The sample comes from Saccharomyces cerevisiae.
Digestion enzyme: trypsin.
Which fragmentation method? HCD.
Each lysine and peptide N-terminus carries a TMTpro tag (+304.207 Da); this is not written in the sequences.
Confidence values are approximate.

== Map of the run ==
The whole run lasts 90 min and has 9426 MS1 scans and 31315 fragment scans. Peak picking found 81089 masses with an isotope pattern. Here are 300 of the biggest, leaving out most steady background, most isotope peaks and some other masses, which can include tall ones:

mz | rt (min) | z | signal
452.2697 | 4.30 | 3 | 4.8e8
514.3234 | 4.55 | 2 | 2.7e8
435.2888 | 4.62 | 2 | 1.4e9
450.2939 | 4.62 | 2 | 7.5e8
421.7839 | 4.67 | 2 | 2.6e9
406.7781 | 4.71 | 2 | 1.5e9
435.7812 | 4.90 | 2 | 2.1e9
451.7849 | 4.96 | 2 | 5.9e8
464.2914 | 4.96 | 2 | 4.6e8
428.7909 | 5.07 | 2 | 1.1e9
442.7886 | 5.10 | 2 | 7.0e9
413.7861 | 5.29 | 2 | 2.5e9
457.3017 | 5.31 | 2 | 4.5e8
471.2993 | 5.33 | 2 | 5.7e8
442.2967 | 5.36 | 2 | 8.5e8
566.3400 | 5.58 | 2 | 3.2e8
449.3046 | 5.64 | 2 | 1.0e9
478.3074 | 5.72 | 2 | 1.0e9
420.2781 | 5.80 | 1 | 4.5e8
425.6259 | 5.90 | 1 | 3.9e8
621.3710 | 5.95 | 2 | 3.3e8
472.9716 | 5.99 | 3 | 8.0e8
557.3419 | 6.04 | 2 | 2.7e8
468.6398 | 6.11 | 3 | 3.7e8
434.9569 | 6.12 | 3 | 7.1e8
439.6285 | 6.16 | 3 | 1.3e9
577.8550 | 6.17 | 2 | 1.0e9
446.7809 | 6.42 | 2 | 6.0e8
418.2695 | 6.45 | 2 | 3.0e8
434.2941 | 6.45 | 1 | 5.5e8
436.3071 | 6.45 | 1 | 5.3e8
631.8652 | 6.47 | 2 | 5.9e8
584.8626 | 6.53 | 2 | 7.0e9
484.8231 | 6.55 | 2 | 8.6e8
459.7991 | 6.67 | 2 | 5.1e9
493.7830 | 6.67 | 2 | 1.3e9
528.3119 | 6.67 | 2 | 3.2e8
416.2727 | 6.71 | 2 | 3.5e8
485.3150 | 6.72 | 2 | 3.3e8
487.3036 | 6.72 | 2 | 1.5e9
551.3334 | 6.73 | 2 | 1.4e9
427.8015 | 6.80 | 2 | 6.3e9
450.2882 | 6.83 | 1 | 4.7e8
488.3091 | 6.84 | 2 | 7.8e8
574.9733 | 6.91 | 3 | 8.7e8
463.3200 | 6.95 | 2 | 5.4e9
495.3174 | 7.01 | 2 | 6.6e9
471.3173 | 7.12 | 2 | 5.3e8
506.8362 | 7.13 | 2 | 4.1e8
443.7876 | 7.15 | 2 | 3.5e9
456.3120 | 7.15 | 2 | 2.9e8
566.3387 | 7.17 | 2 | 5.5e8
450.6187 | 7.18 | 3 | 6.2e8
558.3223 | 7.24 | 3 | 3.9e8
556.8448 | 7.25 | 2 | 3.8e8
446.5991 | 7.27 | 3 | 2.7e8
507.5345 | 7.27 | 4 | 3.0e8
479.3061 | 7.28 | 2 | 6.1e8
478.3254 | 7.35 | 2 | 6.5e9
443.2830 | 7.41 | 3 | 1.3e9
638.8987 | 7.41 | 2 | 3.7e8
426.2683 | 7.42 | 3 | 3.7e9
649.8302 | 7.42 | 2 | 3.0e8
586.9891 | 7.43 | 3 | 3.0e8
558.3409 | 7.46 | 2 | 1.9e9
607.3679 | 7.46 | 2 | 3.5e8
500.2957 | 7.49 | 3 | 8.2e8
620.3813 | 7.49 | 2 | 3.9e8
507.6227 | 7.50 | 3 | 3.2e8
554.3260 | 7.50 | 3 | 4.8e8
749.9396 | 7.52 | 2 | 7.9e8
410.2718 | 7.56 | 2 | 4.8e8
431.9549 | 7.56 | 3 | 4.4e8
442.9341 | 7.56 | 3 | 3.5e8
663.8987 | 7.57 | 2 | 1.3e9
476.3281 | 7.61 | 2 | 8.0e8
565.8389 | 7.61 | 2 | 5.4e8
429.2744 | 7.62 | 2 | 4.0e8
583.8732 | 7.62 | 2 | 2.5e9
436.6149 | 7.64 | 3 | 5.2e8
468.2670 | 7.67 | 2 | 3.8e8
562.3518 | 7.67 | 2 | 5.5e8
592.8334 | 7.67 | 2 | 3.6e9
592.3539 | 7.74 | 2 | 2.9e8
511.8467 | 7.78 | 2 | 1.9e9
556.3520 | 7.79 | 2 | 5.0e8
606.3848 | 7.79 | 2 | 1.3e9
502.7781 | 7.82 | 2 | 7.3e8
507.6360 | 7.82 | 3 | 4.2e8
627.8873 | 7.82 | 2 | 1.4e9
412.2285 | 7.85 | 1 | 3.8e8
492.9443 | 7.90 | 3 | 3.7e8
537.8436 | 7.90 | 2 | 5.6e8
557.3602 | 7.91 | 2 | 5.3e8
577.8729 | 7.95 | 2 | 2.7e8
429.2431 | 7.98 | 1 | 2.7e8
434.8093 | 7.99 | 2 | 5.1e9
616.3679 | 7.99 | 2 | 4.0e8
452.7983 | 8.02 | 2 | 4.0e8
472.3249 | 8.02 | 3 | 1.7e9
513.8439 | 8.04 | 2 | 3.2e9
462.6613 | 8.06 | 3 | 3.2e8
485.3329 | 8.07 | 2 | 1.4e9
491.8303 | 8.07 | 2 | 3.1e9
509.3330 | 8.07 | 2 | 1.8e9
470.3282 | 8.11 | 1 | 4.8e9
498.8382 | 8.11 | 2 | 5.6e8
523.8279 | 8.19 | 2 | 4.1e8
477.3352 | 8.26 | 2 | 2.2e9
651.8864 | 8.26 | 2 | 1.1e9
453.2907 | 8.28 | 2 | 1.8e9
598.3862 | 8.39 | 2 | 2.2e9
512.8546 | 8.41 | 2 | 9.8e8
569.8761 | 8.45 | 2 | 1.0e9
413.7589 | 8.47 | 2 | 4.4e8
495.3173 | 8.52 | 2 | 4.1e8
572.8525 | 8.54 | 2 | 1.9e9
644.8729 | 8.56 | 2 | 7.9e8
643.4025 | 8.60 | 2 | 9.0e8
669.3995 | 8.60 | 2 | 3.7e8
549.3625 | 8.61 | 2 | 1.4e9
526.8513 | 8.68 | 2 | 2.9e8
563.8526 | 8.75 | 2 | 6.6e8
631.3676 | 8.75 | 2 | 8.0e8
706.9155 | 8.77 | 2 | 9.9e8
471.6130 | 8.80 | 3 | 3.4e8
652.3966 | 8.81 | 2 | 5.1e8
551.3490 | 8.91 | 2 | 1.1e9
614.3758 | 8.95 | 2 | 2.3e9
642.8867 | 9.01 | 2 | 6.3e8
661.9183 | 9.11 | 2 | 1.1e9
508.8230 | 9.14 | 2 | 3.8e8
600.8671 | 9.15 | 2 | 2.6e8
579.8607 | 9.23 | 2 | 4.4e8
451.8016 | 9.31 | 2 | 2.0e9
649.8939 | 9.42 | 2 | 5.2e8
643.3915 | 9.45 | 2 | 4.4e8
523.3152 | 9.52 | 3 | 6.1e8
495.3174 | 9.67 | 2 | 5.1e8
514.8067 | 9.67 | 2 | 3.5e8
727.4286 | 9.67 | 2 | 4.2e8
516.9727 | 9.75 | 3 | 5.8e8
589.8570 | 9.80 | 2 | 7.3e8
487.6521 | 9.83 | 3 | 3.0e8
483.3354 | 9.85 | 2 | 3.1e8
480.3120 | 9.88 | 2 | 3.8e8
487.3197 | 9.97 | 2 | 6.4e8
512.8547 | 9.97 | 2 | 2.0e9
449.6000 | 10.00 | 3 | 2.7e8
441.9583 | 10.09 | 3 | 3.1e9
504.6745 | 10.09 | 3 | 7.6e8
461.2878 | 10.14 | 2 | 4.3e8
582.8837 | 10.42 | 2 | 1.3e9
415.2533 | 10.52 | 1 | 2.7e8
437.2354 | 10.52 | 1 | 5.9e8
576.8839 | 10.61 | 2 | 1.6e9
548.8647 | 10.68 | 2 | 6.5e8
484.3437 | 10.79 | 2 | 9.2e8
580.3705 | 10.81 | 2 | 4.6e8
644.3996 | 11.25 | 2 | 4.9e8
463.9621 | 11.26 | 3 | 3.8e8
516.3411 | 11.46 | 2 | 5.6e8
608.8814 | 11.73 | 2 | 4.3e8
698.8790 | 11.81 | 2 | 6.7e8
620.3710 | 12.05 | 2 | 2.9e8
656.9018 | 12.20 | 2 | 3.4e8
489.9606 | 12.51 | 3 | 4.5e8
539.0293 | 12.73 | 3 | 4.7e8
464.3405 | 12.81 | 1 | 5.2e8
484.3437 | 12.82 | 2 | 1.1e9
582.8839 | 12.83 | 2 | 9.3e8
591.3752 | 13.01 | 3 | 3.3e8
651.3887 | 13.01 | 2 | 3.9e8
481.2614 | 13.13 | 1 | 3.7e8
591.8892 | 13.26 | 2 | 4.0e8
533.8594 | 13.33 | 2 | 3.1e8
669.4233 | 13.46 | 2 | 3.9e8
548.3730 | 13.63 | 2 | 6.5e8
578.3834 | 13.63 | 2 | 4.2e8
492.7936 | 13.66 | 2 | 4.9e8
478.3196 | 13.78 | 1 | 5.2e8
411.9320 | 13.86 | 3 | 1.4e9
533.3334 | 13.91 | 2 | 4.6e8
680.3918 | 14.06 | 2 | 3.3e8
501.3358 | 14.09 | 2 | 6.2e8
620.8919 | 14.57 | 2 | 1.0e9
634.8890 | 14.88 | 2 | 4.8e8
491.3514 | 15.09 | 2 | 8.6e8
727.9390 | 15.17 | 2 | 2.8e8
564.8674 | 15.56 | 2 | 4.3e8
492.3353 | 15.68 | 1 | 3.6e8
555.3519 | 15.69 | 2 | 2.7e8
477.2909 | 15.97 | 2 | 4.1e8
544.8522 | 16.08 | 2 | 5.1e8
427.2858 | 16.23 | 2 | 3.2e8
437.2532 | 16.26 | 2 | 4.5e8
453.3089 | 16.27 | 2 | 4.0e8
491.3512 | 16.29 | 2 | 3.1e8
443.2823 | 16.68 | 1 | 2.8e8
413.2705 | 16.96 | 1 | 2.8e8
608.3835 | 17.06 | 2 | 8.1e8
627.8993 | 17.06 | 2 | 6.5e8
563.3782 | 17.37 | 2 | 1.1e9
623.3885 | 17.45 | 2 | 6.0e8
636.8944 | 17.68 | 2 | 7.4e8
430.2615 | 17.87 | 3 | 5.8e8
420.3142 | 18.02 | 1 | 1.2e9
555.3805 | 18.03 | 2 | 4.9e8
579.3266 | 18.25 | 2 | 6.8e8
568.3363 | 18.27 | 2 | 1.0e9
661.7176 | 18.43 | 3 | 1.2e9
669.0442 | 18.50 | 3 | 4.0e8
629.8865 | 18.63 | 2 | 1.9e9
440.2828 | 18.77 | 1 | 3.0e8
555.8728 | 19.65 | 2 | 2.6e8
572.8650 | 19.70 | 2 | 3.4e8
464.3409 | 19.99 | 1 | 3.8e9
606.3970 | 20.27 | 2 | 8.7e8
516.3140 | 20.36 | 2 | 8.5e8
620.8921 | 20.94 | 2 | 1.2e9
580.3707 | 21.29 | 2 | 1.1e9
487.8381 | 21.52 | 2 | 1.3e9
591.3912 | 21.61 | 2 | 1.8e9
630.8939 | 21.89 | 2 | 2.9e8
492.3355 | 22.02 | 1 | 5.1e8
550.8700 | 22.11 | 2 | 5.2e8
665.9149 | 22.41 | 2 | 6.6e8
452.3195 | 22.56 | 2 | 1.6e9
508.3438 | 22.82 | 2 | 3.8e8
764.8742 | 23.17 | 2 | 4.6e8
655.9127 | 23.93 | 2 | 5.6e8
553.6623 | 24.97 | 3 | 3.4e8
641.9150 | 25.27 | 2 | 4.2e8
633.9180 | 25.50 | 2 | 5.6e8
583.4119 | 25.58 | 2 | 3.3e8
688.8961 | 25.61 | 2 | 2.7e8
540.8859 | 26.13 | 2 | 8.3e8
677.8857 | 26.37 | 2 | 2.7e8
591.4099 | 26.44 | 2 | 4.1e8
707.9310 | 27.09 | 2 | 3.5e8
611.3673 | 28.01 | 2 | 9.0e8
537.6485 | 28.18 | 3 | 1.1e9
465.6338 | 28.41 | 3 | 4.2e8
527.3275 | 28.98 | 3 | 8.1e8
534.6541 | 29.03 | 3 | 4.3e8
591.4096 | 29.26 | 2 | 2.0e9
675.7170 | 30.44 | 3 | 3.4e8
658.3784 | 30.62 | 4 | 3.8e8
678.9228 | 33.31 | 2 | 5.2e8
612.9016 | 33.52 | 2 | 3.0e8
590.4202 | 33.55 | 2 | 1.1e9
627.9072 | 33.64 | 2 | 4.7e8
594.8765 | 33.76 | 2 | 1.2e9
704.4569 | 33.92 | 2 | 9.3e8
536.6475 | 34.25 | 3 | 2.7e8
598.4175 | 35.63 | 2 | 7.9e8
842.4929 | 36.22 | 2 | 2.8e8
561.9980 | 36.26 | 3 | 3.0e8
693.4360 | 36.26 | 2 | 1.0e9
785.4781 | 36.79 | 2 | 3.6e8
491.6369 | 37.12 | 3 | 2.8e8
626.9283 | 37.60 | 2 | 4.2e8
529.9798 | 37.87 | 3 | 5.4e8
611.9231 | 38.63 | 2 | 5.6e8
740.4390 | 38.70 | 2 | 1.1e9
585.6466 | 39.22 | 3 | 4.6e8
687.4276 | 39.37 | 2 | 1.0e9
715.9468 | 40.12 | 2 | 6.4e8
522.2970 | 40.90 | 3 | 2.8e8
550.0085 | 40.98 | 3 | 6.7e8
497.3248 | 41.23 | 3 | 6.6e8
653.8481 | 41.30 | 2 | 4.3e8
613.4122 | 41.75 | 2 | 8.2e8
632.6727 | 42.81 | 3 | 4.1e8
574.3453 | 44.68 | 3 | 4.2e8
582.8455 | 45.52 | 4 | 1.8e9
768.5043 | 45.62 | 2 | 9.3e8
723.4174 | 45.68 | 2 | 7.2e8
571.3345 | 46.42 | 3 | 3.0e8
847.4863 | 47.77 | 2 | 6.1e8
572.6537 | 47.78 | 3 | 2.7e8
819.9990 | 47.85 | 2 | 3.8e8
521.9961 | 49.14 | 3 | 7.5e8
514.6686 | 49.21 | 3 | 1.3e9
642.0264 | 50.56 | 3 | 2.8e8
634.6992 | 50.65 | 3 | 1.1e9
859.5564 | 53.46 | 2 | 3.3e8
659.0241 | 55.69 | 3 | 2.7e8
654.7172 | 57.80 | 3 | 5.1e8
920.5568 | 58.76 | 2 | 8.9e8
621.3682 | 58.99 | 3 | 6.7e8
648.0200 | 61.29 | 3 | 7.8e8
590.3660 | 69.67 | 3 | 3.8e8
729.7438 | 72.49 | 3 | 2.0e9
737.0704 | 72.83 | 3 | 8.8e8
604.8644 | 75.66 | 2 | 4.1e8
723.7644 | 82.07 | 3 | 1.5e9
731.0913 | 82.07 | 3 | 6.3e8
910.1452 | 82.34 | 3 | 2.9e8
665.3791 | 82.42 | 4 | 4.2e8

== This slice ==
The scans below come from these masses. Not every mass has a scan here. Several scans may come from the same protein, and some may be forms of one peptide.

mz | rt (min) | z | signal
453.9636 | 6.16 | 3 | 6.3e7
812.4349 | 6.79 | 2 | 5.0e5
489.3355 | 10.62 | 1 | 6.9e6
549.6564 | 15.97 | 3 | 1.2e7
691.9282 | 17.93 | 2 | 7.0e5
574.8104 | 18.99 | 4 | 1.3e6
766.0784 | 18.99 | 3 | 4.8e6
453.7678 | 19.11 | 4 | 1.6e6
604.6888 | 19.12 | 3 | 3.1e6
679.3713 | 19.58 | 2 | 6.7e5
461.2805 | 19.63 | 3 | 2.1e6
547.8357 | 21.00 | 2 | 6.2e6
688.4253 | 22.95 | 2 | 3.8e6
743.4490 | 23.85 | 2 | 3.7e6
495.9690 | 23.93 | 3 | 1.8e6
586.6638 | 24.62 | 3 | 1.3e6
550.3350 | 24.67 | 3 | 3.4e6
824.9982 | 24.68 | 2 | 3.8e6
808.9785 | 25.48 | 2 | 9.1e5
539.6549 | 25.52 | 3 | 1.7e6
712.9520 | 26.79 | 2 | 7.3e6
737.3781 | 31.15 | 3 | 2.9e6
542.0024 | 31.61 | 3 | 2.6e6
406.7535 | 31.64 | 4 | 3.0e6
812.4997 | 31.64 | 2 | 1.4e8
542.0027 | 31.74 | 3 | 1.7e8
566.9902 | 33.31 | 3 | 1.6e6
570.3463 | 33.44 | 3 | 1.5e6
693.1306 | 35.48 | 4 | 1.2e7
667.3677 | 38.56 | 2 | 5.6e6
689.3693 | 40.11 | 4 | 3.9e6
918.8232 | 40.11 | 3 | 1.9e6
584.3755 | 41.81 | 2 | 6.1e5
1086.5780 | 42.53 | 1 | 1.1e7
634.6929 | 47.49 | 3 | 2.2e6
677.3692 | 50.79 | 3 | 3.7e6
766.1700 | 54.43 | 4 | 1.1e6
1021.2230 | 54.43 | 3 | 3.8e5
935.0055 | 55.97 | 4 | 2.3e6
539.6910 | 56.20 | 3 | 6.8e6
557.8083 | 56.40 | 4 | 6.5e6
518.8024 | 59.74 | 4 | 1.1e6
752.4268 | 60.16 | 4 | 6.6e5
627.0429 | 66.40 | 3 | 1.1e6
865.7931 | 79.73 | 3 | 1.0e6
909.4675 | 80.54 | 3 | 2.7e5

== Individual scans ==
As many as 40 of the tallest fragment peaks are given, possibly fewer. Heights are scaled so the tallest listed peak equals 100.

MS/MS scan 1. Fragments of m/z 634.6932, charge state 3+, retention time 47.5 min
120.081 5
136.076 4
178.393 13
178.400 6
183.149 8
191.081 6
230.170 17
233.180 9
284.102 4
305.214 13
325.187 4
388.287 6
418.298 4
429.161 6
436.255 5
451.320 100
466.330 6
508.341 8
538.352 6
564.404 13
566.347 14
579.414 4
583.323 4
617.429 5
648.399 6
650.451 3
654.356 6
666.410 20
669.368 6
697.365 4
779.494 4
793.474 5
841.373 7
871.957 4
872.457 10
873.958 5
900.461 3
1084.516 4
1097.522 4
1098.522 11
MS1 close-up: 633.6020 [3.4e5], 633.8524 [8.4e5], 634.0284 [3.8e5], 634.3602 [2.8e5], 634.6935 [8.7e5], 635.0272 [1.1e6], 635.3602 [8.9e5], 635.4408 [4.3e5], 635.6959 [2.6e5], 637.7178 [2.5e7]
Assigned peaks:
y1	451.320
y2	566.347
y4	793.474
b1	436.255
b2	583.323
b3	697.365
a3	669.368
internal PIN	325.187
Imm-F	120.081
whole tag	305.214
Possible peptides:
  MFNTTPINIDK | 0.85
  none of these | 0.15

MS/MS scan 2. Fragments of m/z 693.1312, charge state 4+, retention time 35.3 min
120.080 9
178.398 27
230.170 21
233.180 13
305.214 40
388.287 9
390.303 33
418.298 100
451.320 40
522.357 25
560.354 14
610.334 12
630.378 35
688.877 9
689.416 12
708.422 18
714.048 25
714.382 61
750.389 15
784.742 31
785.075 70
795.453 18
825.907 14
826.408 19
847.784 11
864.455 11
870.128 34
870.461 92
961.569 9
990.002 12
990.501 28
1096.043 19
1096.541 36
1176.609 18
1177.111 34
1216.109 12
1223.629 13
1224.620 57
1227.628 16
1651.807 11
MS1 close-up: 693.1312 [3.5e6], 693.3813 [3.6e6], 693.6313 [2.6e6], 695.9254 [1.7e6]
Assigned peaks: no assignments
Possible peptides: no peptide assigned

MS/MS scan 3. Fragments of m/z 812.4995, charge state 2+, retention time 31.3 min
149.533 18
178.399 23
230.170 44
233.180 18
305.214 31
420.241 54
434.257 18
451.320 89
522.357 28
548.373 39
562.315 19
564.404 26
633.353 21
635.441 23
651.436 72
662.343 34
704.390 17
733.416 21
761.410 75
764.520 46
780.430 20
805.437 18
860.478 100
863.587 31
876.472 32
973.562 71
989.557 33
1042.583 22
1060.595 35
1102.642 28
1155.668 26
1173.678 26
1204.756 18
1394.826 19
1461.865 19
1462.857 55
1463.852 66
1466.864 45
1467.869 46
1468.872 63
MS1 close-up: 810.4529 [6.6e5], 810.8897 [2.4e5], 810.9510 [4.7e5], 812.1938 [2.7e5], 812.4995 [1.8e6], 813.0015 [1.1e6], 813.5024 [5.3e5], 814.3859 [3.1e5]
Assigned peaks:
y1	451.320
y2	522.357
y3	635.441
b1	434.257
b2	562.315
b3	633.353
b4	704.390
b5	805.437
b6	876.472
b7	989.557
b8	1102.642
b9	1173.678
b9-H2O	1155.668
whole tag	305.214
Possible peptides:
  EQAATALLAK | 0.99
Likely interfering peptide: DQGGVVISIK, charge 2, m/z 812.50; its peaks: y2 564.404, y3 651.436, b4 662.343, b5 761.410, y4 764.520, b6 860.478, y5 863.587, b7 973.562, b8 1060.595, y9 1204.756

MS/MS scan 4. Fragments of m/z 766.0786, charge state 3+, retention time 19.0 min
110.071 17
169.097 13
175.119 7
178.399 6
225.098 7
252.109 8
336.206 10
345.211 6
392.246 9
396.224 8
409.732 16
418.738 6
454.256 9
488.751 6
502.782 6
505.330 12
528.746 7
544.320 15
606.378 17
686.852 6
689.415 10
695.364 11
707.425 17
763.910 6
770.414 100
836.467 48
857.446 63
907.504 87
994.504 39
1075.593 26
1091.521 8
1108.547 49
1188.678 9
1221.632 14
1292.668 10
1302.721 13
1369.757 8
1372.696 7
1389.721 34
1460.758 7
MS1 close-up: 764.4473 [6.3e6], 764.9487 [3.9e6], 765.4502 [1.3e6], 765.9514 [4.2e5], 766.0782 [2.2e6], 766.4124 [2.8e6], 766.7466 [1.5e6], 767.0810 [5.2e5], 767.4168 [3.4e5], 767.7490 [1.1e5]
Assigned peaks:
y1	175.119
y5	544.320
y7	770.414
y8	857.446
y9	994.504
y10	1108.547
y11	1221.632
y12	1292.668
y13	1389.721
y13^2	695.364
y14	1460.758
b1	392.246
b2	505.330
b3	606.378
b4	707.425
b5	836.467
b6	907.504
b8	1075.593
b9	1188.678
b10	1302.721
b12^2	763.910
y9-H2O^2	488.751
y10-NH3	1091.521
y13-NH3	1372.696
y13-NH3^2	686.852
b4-H2O	689.415
internal AP	169.097
internal HS	225.098
internal NH	252.109
internal PAIN	396.224
Imm-H	110.071
Possible peptides:
  SITTEAPAINHSPELANAR | 0.99

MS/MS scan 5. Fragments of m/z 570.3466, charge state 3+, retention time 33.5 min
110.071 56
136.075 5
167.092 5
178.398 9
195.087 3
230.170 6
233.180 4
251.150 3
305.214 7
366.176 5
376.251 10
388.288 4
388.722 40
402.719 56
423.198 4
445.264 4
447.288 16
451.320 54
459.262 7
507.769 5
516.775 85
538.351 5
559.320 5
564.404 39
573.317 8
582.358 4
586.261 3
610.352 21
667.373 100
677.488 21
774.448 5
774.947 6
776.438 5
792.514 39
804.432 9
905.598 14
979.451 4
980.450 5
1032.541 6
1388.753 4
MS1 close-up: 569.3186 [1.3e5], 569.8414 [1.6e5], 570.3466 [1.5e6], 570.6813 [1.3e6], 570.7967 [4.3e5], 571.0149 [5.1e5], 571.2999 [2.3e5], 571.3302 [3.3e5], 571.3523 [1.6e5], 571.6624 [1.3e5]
Assigned peaks:
y1	451.320
y2	564.404
y3	677.488
y4	792.514
y5	905.598
y9^3	445.264
b1	376.251
b2	447.288
b3	610.352
b4	667.373
b5	804.432
b5^2	402.719
b6^2	459.262
b7	1032.541
b7^2	516.775
b8^2	573.317
b7-H2O^2	507.769
a3	582.358
a5	776.438
internal GH-CO	167.092
internal GH	195.087
internal HL	251.150
internal HLD	366.176
internal GHLD	423.198
Imm-H	110.071
Imm-Y	136.075
whole tag	305.214
Possible peptides:
  AAYGHLDLLK | 0.99

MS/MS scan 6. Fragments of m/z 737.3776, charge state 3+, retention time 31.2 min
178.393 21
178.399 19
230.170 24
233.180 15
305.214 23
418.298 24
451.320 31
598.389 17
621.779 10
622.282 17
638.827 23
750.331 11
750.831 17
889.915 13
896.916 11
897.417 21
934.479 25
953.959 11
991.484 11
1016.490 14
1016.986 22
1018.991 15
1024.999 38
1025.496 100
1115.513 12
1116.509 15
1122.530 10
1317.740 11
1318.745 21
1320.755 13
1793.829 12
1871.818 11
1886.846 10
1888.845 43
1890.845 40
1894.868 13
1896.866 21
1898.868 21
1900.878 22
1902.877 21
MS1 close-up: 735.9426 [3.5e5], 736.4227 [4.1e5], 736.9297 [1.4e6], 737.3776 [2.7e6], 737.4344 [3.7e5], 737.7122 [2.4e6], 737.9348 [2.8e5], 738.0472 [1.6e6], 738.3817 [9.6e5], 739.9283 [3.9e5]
Assigned peaks:
y1	451.320
y2	598.389
y8^2	638.827
y14^2	896.916
b1	418.298
b7	934.479
whole tag	305.214
y14^2 13C	897.417
Possible peptides:
  LGGSAEDNGDEQIFK with a sodium ion in place of a proton (+21.982 Da); the site is not settled | 0.40
  none of these | 0.60

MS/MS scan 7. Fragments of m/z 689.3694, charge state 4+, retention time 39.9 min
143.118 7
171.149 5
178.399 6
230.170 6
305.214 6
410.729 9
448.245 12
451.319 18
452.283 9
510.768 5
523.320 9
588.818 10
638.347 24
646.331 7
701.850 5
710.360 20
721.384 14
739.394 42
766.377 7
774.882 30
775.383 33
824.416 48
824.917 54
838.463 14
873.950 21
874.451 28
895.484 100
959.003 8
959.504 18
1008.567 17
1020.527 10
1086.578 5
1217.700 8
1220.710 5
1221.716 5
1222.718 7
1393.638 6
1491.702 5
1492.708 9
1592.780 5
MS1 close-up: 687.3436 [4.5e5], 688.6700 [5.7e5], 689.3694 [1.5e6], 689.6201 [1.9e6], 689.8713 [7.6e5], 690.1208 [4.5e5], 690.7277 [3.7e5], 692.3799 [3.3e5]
Assigned peaks:
y1	451.319
y7	1020.527
y7^2	510.768
y8^2	588.818
y9^2	646.331
y10^2	710.360
y11^2	774.882
y12^2	824.416
y13^2	873.950
y15^2	959.003
b1	452.283
b2	523.320
b3	638.347
b4	739.394
b5	838.463
b6	895.484
b7	1008.567
y10-NH3^2	701.850
b4-H2O	721.384
whole tag	305.214
y11^2 13C	775.383
y12^2 13C	824.917
y13^2 13C	874.451
y15^2 13C	959.504
Possible peptides:
  FADTVGIVVEQDRPGGENDK | 0.99

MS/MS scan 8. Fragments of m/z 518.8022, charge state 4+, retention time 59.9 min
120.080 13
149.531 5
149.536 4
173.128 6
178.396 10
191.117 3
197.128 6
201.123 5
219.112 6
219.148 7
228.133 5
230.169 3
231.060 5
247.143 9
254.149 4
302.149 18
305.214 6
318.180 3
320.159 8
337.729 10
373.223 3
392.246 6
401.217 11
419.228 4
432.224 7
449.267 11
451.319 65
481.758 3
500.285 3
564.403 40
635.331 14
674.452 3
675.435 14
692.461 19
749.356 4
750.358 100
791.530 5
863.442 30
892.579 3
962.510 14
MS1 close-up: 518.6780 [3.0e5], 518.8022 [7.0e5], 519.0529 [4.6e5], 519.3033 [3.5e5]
Assigned peaks:
y1	451.319
y2	564.403
y3	692.461
y4	791.530
y5	892.579
b1	392.246
b2	449.267
b4	635.331
b5	750.358
b6	863.442
b7	962.510
y3-H2O	674.452
y3-NH3	675.435
internal TV-CO	173.128
internal FA-CO	191.117
internal TV	201.123
internal FA	219.112
internal VF-CO	219.148
internal VQ	228.133
internal DD	231.060
internal VF	247.143
internal FAT-H2O	302.149
internal VFA	318.180
internal FAT	320.159
internal VFAT	419.228
Imm-F	120.080
whole tag	305.214
Possible peptides:
  SGADDIVFATVQLK | 0.99

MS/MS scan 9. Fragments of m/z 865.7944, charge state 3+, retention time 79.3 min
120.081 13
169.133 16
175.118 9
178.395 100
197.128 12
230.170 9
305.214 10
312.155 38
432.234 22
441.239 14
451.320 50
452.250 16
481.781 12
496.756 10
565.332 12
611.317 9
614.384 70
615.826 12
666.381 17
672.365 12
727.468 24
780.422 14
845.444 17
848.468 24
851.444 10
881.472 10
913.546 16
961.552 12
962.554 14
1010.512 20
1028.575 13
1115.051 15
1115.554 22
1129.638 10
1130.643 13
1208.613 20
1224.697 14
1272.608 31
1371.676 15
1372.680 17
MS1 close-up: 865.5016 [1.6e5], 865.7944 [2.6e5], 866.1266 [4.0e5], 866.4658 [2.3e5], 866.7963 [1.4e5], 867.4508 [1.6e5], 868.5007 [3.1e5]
Assigned peaks:
y1	451.320
y2	614.384
y3	727.468
y4	913.546
y5	1028.575
y7	1224.697
b1	452.250
b2	565.332
b3	666.381
b4	780.422
b5	881.472
b6	1010.512
b8	1272.608
b9	1371.676
b8-CH4SO	1208.613
internal VP-CO	169.133
internal VP	197.128
internal DVP	312.155
internal PVDWL	611.317
Imm-F	120.081
whole tag	305.214
b9 13C	1372.680
Possible peptides:
  M(ox)ITNTEFDVPVDWLYK | 0.99

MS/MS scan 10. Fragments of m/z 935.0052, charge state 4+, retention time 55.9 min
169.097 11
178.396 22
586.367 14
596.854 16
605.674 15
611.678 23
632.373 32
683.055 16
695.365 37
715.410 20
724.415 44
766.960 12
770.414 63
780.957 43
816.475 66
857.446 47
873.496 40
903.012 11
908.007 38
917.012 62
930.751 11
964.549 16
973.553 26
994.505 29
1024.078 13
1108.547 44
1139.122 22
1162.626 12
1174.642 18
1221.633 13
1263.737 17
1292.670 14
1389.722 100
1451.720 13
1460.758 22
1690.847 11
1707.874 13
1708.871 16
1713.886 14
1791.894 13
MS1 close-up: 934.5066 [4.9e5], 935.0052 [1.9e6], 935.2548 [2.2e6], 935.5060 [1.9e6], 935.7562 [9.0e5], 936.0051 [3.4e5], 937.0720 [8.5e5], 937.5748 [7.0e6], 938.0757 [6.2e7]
Relative to scan 4, the neutral mass is about 1440.78 Da heavier. The peaks in common include scan 4's y8, y9, y10, y11, y12, y13, y13^2 and y14.
Assigned peaks:
y7	770.414
y8	857.446
y9	994.505
y10	1108.547
y11	1221.633
y12	1292.670
y13	1389.722
y13^2	695.365
y14	1460.758
y16	1690.847
y17	1791.894
b8^2	596.854
b9	1263.737
b9^2	632.373
b11^2	724.415
b12^2	780.957
b13^2	816.475
b14^2	873.496
b15^2	917.012
b16^2	973.553
b17^2	1024.078
b19^2	1139.122
b20^2	1174.642
b11-H2O^2	715.410
b15-H2O^2	908.007
b16-H2O^2	964.549
prec-NH3^4	930.751
internal AP	169.097
Possible peptides:
  SSTRPFLVAPSIANSITTEAPAINHSPELANAR | 0.99

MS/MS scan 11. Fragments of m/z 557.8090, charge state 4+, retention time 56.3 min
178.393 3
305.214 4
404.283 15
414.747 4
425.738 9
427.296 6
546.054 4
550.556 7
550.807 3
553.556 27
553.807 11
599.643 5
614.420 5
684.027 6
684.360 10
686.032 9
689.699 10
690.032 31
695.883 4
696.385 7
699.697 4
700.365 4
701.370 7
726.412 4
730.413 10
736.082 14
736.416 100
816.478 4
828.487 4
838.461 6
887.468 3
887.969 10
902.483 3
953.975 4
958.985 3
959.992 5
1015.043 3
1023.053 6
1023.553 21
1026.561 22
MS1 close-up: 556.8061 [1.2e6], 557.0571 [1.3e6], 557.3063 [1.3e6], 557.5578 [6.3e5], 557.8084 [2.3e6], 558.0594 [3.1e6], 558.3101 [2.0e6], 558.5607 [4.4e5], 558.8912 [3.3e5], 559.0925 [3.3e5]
Assigned peaks: no assignments
Possible peptides: no peptide assigned

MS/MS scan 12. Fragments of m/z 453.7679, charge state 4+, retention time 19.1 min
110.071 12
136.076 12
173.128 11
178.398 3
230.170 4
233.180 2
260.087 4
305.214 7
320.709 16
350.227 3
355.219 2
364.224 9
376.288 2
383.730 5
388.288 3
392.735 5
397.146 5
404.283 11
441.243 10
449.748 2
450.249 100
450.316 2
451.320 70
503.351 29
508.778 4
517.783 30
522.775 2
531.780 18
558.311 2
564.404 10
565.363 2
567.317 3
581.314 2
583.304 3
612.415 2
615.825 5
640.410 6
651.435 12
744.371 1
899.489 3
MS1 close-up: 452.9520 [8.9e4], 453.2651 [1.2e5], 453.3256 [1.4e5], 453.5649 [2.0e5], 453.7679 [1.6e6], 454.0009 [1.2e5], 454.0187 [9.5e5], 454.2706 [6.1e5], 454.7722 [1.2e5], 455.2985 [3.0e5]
Assigned peaks:
y1	451.320
y2	564.404
y3	651.435
b1	404.283
b2	503.351
b3	640.410
b3^2	320.709
b4^2	364.224
b5^2	392.735
b6	899.489
b6^2	450.249
b7^2	531.780
b8^2	581.314
b4-H2O^2	355.219
b5-H2O^2	383.730
b6-H2O^2	441.243
b7-H2O^2	522.775
b9-H2O^2	615.825
a1	376.288
a3	612.415
internal SGD	260.087
internal HSGD	397.146
Imm-H	110.071
Imm-Y	136.076
whole tag	305.214
Possible peptides:
  VVHSGDYVSIK | 0.99

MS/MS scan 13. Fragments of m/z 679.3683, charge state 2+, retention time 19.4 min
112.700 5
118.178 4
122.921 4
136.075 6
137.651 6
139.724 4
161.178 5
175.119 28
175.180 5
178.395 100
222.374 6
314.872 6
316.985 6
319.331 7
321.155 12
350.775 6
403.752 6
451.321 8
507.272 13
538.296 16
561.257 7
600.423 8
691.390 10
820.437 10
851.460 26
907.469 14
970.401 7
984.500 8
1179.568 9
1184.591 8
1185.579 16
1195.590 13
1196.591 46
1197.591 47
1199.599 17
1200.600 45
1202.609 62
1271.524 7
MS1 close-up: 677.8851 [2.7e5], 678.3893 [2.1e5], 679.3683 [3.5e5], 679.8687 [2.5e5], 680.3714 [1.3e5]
Assigned peaks:
y1	175.119
y4	538.296
y7	851.460
b2	507.272
b4	691.390
b5	820.437
b6	907.469
y2-NH3	321.155
Imm-Y	136.075
Possible peptides:
  SDLAESLYR | 0.99

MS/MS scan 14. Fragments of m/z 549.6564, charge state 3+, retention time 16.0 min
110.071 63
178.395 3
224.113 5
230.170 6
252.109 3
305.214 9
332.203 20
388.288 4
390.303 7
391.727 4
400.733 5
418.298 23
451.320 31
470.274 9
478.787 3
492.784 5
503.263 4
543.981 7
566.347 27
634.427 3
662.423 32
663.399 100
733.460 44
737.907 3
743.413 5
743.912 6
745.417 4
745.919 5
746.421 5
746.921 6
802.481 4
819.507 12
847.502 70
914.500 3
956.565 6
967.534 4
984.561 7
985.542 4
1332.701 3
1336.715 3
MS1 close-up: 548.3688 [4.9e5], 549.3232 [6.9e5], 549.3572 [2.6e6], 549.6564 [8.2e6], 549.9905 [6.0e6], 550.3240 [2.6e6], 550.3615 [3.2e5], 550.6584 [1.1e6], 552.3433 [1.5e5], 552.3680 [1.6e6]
Assigned peaks:
y1	451.320
y2	566.347
y3	663.399
y3^2	332.203
y4^2	400.733
y5	914.500
y6	985.542
b1	418.298
b3	662.423
b4	733.460
b5	847.502
b6	984.561
b6^2	492.784
y4-H2O^2	391.727
b6-NH3	967.534
a1	390.303
a3	634.427
a5	819.507
a6	956.565
prec-NH3^3	543.981
internal NH-CO	224.113
internal NH	252.109
Imm-H	110.071
whole tag	305.214
Possible peptides:
  IMLANHPDK | 0.99

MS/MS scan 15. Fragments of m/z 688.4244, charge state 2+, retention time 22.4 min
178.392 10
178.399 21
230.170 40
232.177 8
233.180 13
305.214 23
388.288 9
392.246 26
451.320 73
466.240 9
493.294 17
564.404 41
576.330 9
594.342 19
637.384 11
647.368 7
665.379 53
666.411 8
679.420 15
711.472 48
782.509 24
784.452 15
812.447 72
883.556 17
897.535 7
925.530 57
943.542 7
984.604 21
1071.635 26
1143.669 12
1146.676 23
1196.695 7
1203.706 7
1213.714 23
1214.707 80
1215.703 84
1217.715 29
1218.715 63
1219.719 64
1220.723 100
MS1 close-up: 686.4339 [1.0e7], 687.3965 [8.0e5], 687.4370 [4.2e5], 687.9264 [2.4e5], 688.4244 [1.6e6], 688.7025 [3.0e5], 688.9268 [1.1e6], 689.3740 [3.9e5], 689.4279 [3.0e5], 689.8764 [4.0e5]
Assigned peaks:
y1	451.320
y2	564.404
y3	711.472
y4	782.509
y5	883.556
y6	984.604
b1	392.246
b2	493.294
b3	594.342
b4	665.379
b5	812.447
b6	925.530
b3-H2O	576.330
b4-H2O	647.368
a4	637.384
a5	784.452
a6	897.535
prec-H2O^2	679.420
whole tag	305.214
Possible peptides:
  STTAFLK | 0.99

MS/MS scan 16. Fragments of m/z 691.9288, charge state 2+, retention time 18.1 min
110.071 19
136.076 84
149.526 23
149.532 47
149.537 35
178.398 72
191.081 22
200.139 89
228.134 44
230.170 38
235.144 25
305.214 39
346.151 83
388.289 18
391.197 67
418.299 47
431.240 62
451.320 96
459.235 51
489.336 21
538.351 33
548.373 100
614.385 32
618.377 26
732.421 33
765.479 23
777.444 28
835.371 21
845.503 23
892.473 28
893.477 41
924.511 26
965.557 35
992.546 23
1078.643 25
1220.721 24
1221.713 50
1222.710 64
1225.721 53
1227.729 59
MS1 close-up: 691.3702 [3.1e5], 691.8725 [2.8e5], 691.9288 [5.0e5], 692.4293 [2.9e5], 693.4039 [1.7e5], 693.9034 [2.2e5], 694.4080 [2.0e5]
Assigned peaks:
y1	451.320
y2	538.351
y4	765.479
y6	965.557
b1	418.299
b2	489.336
b3	618.377
b4	732.421
b5	845.503
whole tag	305.214
Possible peptides:
  LAENLSK | 0.90

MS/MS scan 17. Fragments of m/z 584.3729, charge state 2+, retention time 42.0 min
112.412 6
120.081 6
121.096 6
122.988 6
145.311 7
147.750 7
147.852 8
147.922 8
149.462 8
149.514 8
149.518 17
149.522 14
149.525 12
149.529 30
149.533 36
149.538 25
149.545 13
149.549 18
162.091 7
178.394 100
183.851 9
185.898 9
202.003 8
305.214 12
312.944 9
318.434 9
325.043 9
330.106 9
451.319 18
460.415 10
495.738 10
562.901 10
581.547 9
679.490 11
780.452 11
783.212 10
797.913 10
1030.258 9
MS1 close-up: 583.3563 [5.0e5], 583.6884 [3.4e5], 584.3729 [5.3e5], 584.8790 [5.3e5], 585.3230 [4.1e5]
Assigned peaks: no assignments
Possible peptides: none found

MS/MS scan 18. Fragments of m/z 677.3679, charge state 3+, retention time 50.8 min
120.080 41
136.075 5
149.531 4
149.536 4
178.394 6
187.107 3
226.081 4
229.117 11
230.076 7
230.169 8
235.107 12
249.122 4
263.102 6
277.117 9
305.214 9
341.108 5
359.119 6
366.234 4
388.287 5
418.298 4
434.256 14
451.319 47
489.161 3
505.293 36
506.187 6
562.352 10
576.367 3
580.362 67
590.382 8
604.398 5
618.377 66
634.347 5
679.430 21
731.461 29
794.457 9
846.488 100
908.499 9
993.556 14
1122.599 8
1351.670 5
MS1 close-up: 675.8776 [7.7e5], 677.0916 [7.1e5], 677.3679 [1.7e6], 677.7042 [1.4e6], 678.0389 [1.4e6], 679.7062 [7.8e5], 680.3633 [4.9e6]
Assigned peaks:
y1	451.319
y2	580.362
y3	679.430
y4	794.457
y5	908.499
b1	434.256
b2	505.293
b3	618.377
b4	731.461
b5	846.488
b6	993.556
b7	1122.599
b9	1351.670
y2-H2O	562.352
a3	590.382
internal LD	229.117
internal ND	230.076
internal DF-CO	235.107
internal FE-CO	249.122
internal DF	263.102
internal FE	277.117
internal END-H2O	341.108
internal END	359.119
internal DFEN	506.187
Imm-F	120.080
whole tag	305.214
Possible peptides:
  EAILDFENDVEK | 0.99

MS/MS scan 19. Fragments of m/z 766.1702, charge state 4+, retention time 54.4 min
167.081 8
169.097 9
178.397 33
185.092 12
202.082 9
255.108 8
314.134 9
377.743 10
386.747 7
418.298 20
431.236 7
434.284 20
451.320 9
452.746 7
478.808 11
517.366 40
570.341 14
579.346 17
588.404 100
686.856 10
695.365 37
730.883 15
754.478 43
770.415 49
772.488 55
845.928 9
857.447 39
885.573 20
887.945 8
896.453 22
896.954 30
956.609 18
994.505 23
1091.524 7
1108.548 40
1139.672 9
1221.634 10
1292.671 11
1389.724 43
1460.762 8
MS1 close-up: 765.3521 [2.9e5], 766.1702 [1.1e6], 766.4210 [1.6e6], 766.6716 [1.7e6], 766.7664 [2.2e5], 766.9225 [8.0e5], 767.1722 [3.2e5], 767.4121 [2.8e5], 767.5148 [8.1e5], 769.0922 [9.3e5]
Relative to scan 10, the neutral mass is about 675.34 Da lighter. The peaks in common include that scan's y8, y9, y10, y11, y12, y13, y13^2 and y14. Moved by the same mass: scan 10's b9 to 588.404 (b3 here).
Assigned peaks:
y4	431.236
y7	770.415
y8	857.447
y9	994.505
y10	1108.548
y11	1221.634
y12	1292.671
y13	1389.724
y13^2	695.365
y14	1460.762
y14^2	730.883
y16^2	845.928
y17^2	896.453
b1	418.298
b2	517.366
b3	588.404
b5	772.488
b6	885.573
b7	956.609
y10-NH3	1091.524
y13-NH3^2	686.856
y17-NH3^2	887.945
b5-H2O	754.478
b9-H2O	1139.672
internal PS-H2O	167.081
internal AP	169.097
internal PS	185.092
internal NS	202.082
internal SPE	314.134
y17^2 13C	896.954
Possible peptides:
  LVAPSIANSITTEAPAINHSPELANAR | 0.99

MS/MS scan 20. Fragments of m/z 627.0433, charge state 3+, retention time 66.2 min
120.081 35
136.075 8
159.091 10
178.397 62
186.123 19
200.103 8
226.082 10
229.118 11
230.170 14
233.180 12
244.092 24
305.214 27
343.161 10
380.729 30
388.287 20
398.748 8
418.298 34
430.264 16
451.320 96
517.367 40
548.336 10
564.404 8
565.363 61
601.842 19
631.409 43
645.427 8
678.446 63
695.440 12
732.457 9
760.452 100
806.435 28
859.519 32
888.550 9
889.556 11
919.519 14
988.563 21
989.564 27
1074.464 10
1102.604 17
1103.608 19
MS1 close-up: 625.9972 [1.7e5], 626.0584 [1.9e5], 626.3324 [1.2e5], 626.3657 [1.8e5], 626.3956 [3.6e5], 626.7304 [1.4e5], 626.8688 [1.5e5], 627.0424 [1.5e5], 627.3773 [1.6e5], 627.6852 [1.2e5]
Assigned peaks:
y1	451.320
y2	565.363
y3	678.446
b1	418.298
b2	517.367
b3	631.409
b4	760.452
b5	859.519
b6	988.563
b7	1102.604
y2-NH3	548.336
a4	732.457
internal NE-H2O	226.082
internal EV	229.118
internal NE	244.092
internal VNE	343.161
whole tag	305.214
b7 13C	1103.608
Possible peptides:
  LVNEVENVLNK | 0.99

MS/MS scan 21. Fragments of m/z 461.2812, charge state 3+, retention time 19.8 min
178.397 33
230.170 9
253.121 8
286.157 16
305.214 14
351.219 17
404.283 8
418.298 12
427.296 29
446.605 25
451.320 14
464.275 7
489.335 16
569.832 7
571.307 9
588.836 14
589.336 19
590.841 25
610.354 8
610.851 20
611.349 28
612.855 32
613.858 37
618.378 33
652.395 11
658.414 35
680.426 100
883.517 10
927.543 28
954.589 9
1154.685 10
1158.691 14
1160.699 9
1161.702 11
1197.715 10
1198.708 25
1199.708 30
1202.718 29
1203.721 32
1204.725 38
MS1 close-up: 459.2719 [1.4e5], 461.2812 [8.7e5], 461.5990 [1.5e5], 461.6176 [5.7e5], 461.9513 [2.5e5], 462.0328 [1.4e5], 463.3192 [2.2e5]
Assigned peaks: no assignments
Possible peptides: none found

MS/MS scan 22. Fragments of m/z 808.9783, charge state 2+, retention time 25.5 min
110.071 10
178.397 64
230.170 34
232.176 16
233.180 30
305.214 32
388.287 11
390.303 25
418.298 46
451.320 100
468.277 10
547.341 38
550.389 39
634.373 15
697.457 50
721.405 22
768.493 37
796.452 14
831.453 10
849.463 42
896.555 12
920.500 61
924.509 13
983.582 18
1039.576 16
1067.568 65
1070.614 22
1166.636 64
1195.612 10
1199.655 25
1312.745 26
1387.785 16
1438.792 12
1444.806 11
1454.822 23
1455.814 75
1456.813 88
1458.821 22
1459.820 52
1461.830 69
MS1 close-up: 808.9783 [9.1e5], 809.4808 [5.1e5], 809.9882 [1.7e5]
Assigned peaks:
y1	451.320
y2	550.389
y3	697.457
y4	768.493
y5	896.555
y6	983.582
y7	1070.614
y8	1199.655
b1	418.298
b2	547.341
b3	634.373
b4	721.405
b5	849.463
b6	920.500
b7	1067.568
b8	1166.636
b5-H2O	831.453
a1	390.303
a7	1039.576
whole tag	305.214
Possible peptides:
  LESSQAFVK | 0.99

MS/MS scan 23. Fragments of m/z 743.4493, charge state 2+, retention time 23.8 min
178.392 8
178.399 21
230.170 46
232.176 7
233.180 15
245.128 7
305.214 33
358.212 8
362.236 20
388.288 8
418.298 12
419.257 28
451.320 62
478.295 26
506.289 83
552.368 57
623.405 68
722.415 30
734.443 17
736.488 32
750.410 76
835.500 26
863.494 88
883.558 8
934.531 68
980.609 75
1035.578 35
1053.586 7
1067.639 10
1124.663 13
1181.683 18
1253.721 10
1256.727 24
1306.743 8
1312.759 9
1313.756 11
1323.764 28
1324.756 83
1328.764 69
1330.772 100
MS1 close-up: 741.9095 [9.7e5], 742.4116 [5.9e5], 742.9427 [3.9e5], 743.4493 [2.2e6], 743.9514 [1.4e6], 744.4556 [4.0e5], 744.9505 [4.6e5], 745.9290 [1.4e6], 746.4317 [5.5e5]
Assigned peaks:
y1	451.320
y2	552.368
y3	623.405
y4	736.488
y5	883.558
y6	980.609
y7	1067.639
y8	1124.663
b1	362.236
b2	419.257
b3	506.289
b5	750.410
b6	863.494
b7	934.531
b8	1035.578
a3	478.295
a5	722.415
a6	835.500
prec-H2O^2	734.443
internal PF	245.128
internal PFL	358.212
whole tag	305.214
Possible peptides:
  GGSPFLATK | 0.99

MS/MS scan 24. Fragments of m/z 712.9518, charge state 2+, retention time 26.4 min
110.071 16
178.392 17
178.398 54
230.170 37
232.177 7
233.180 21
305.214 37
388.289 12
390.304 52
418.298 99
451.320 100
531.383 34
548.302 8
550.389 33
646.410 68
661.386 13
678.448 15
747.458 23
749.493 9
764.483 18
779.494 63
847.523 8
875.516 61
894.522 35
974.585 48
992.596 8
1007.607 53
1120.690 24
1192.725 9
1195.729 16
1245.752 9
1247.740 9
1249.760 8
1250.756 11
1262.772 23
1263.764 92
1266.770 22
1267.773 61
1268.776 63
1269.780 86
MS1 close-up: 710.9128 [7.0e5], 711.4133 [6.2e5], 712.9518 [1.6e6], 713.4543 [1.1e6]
Assigned peaks:
y1	451.320
y2	550.389
y3	678.448
y4	779.494
y5	894.522
y6	1007.607
b1	418.298
b2	531.383
b3	646.410
b4	747.458
b5	875.516
b6	974.585
a1	390.304
a5	847.523
whole tag	305.214
Possible peptides:
  ILDTQVK | 0.99

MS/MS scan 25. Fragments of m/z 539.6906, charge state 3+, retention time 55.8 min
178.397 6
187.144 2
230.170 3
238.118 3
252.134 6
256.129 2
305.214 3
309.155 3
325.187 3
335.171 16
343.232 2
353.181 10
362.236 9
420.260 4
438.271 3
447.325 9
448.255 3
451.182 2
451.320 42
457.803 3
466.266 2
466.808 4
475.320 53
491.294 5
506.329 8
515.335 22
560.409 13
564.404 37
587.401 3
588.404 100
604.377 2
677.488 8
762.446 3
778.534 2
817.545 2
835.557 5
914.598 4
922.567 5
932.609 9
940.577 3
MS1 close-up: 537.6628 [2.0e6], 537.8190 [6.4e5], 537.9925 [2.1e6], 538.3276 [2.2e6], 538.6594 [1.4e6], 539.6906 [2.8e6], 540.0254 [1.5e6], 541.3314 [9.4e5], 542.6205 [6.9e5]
Assigned peaks:
y1	451.320
y2	564.404
y3	677.488
y4	778.534
y5	835.557
y6	932.609
y6^2	466.808
y7^2	515.335
b1	362.236
b2	475.320
b3	588.404
b7	940.577
y5-H2O	817.545
y6-H2O	914.598
y6-H2O^2	457.803
y7-H2O^2	506.329
b7-H2O	922.567
a2	447.325
a3	560.409
internal PGT-H2O	238.118
internal PPG	252.134
internal PGT	256.129
internal PPGT	353.181
internal PPGTL	466.266
whole tag	305.214
Possible peptides:
  GLIPPGTLLK | 0.99

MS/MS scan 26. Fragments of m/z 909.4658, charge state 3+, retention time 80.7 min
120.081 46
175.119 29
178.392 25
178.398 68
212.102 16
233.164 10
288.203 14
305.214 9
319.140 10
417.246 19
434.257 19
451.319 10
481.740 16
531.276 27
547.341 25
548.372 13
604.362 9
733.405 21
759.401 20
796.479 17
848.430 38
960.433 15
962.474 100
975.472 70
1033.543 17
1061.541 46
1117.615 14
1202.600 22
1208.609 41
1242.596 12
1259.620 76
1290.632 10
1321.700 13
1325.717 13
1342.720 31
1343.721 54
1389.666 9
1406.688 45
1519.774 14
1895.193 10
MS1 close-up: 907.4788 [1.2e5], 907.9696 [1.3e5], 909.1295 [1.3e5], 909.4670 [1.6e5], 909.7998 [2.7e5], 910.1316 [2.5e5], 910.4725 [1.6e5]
Assigned peaks: no assignments
Possible peptides: not identified

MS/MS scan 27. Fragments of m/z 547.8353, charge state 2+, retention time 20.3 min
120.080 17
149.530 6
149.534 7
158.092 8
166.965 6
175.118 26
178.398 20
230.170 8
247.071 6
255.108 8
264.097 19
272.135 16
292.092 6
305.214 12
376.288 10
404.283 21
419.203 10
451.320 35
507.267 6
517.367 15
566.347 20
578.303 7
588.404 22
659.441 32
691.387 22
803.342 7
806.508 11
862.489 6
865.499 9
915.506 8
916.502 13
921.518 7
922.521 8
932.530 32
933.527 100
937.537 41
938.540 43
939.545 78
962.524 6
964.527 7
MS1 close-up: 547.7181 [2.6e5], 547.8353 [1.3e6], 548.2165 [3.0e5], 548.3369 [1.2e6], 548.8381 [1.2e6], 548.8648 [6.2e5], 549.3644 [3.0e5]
Assigned peaks:
y1	175.118
y4	507.267
y5	578.303
y6	691.387
b1	404.283
b2	517.367
b3	588.404
b4	659.441
b5	806.508
y1-NH3	158.092
y2-NH3	272.135
y3-NH3	419.203
a1	376.288
Imm-F	120.080
whole tag	305.214
Possible peptides:
  VIAAFNR | 0.99

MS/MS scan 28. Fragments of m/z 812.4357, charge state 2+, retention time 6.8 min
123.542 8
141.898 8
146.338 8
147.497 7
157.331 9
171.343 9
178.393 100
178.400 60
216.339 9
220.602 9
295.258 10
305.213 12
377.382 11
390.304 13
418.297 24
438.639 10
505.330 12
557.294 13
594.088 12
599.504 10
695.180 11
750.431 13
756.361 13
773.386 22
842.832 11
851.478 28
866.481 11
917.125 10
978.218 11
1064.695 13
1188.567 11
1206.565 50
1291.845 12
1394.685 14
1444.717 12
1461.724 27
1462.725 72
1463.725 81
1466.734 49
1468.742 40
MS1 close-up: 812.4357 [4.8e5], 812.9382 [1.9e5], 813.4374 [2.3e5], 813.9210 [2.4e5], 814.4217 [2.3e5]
Assigned peaks:
y7	773.386
y12	1206.565
b1	418.297
b2	505.330
b5	750.431
b6	851.478
y7-NH3	756.361
y12-H2O	1188.567
a1	390.304
whole tag	305.213
Possible peptides:
  ISSASTPQTSQGR | 0.70
  none of these | 0.30

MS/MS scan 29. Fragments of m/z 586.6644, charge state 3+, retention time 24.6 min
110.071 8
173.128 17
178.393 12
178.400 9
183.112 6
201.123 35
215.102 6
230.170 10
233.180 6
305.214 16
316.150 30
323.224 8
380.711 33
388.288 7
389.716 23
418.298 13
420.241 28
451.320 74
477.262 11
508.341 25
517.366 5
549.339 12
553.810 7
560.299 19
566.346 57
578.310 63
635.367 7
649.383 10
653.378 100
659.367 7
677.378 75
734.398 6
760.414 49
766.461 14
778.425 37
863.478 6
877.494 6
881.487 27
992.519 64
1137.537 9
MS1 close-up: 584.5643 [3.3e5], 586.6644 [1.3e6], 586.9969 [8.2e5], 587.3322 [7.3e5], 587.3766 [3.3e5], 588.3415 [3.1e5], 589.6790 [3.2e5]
Assigned peaks:
y1	451.320
y2	566.346
y3	653.378
y4	766.461
y5	881.487
b1	420.241
b2	477.262
b3	578.310
b4	677.378
b5	778.425
b6	877.494
b7	992.519
y3-H2O	635.367
y5-H2O	863.478
b3-H2O	560.299
b4-H2O	659.367
b5-H2O	760.414
a4	649.383
internal TV-CO	173.128
internal TV-H2O	183.112
internal TV	201.123
internal VD	215.102
internal TVD	316.150
whole tag	305.214
Possible peptides:
  N(deam)GTVTVDLSDK | 0.99

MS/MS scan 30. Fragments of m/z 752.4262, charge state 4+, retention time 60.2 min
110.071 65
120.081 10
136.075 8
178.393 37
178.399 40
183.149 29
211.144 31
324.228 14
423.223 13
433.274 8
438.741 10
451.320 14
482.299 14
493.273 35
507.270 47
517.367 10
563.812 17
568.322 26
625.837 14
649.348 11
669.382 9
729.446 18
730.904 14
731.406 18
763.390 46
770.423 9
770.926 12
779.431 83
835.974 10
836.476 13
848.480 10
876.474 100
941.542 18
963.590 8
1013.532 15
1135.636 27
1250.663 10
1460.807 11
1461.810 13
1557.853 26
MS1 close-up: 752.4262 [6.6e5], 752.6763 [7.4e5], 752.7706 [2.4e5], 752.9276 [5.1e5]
Assigned peaks:
y1	451.320
y5	963.590
y5^2	482.299
y7	1135.636
y7^2	568.322
y8	1250.663
y8^2	625.837
y10	1460.807
y10^2	730.904
y11	1557.853
y11^2	779.431
y12^2	835.974
b1	433.274
b3	649.348
b4	763.390
b5	876.474
b6	1013.532
b6^2	507.270
b7^2	563.812
y11-H2O^2	770.423
a5	848.480
internal LP-CO	183.149
internal LP	211.144
internal LPI	324.228
internal PPLN(deam)	423.223
Imm-H	110.071
y10^2 13C	731.406
y11-H2O^2 13C	770.926
y12^2 13C	836.476
y10 13C	1461.810
Possible peptides:
  QTDNLHLPILPPLN(deam)GDNELRK | 0.99

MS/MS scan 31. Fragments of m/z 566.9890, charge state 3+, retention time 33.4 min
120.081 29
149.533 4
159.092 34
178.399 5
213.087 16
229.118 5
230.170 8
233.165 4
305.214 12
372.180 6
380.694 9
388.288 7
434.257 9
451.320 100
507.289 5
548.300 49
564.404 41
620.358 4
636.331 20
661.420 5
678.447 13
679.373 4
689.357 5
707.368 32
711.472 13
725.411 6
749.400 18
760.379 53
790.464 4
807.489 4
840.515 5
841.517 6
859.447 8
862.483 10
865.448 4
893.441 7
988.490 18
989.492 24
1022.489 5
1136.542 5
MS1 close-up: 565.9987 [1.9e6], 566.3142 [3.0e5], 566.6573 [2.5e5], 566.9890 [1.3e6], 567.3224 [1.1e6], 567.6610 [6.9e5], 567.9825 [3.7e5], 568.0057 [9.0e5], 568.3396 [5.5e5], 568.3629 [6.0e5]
Assigned peaks:
y1	451.320
y2	564.404
y3	711.472
y4	840.515
b1	434.257
b2	548.300
b4	760.379
b5	859.447
b6	988.490
internal PD	213.087
internal VE	229.118
Imm-F	120.081
whole tag	305.214
Possible peptides:
  ENPDVEFLK | 0.99

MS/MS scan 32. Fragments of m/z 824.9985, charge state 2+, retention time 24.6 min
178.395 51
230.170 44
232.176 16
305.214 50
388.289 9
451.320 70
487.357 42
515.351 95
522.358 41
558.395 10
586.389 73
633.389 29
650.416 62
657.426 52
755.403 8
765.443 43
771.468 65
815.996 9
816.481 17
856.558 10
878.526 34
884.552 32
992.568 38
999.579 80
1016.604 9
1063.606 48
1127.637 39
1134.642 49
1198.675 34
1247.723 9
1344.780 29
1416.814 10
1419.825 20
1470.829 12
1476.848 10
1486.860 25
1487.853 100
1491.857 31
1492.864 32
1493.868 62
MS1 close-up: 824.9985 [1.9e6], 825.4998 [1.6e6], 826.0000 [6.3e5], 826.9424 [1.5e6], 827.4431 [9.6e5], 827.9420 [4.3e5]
Assigned peaks:
y1	451.320
y2	522.358
y3	650.416
y4	765.443
y5	878.526
y6	992.568
y7	1063.606
y8	1134.642
y9	1247.723
b2	515.351
b3	586.389
b4	657.426
b5	771.468
b6	884.552
b7	999.579
b8	1127.637
b9	1198.675
y3-NH3	633.389
a2	487.357
a3	558.395
a6	856.558
prec-H2O^2	815.996
prec-NH3^2	816.481
whole tag	305.214
Possible peptides:
  PIAANLDQAK | 0.99

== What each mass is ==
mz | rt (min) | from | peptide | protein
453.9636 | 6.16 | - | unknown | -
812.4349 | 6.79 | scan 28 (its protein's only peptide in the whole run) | ISSASTPQTSQGR (uncertain) | LSB3, if the peptide is right (rests on one peptide)
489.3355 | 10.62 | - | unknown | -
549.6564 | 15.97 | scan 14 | IMLANHPDK | PAM18
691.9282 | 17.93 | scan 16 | LAENLSK | GIP3
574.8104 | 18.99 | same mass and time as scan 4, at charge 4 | SITTEAPAINHSPELANAR | MRPL9
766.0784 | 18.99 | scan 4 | SITTEAPAINHSPELANAR | MRPL9
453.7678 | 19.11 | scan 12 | VVHSGDYVSIK | LYS4
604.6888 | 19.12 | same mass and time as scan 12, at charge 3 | VVHSGDYVSIK | LYS4
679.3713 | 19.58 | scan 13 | SDLAESLYR | GIP3
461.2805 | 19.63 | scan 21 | unknown | -
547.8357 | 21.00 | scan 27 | VIAAFNR | YMR315W
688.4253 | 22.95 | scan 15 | STTAFLK | PAM18
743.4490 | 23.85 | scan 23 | GGSPFLATK | PAM18
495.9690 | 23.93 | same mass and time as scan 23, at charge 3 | GGSPFLATK | PAM18
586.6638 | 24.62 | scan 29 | N(deam)GTVTVDLSDK | YMR315W
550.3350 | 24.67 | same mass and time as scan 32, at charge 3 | PIAANLDQAK | YMR315W
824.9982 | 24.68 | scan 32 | PIAANLDQAK | YMR315W
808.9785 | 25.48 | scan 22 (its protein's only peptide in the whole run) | LESSQAFVK | NVJ2 (rests on one peptide)
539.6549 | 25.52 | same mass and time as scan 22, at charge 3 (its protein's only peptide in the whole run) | LESSQAFVK | NVJ2 (rests on one peptide)
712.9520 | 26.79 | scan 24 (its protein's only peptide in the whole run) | ILDTQVK | MSO1 (rests on one peptide)
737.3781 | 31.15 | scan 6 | LGGSAEDNGDEQIFK + a sodium ion in place of a proton (+21.982 Da) (site open) (only a guess) | YMR315W, if the peptide is right
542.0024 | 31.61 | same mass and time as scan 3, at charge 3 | EQAATALLAK | LYS4
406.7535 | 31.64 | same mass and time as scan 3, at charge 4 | EQAATALLAK | LYS4
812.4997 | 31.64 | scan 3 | EQAATALLAK | LYS4
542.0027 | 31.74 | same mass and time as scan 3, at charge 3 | EQAATALLAK | LYS4
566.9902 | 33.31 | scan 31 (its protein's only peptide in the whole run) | ENPDVEFLK | NUM1 (rests on one peptide)
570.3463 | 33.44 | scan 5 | AAYGHLDLLK | YCR051W
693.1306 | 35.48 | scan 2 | unknown | -
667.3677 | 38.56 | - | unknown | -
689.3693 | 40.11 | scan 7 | FADTVGIVVEQDRPGGENDK | BNA1
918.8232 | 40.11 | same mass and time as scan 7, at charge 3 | FADTVGIVVEQDRPGGENDK | BNA1
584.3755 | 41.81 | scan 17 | unknown | -
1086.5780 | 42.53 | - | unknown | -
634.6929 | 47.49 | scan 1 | MFNTTPINIDK | BNA1
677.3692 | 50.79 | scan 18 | EAILDFENDVEK | BNA1
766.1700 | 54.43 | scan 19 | LVAPSIANSITTEAPAINHSPELANAR | MRPL9
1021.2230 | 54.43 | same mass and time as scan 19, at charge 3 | LVAPSIANSITTEAPAINHSPELANAR | MRPL9
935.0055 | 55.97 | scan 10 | SSTRPFLVAPSIANSITTEAPAINHSPELANAR | MRPL9
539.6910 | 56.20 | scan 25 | GLIPPGTLLK | MRPL9
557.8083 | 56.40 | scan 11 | unknown | -
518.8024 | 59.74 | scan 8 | SGADDIVFATVQLK | YMR315W
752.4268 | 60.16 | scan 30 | QTDNLHLPILPPLN(deam)GDNELRK | GIN4
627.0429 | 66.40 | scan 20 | LVNEVENVLNK | GIN4
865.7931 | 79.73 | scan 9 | M(ox)ITNTEFDVPVDWLYK | GIP3
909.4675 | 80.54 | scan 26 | unknown | -

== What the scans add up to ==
- Scans 1, 7 and 18: 3 peptides of 3-hydroxyanthranilate 3,4-dioxygenase (BNA1, P47096). These scans cover residues 1-11, 102-121 and 149-160 of its 177 residues.
- Scans 3 and 12: 2 peptides of Homoaconitase, mitochondrial (LYS4, P49367). These scans cover residues 40-50 and 580-589 of its 693 residues.
- Scans 4, 10, 19 and 25: 4 peptides of Large ribosomal subunit protein uL3m (MRPL9, P31334). These scans cover residues 20-52 and 147-156 of its 269 residues.
- Scans 8, 27, 29 and 32: 4 peptides of Uncharacterized protein YMR315W (YMR315W, Q04869). These scans cover residues 32-38, 101-110, 213-226 and 255-265 of its 349 residues. Scan 6 may belong here too.
- Scans 9, 13 and 16: 3 peptides of GLC7-interacting protein 3 (GIP3, Q03016). These scans cover residues 1-16, 430-436 and 596-604 of its 1276 residues.
- Scans 14, 15 and 23: 3 peptides of Mitochondrial import inner membrane translocase subunit TIM14 (PAM18, Q07914). These scans cover residues 95-101 and 136-153 of its 168 residues.
- Scans 20 and 30: 2 peptides of Serine/threonine-protein kinase GIN4 (GIN4, Q12263). These scans cover residues 907-927 and 1126-1136 of its 1142 residues.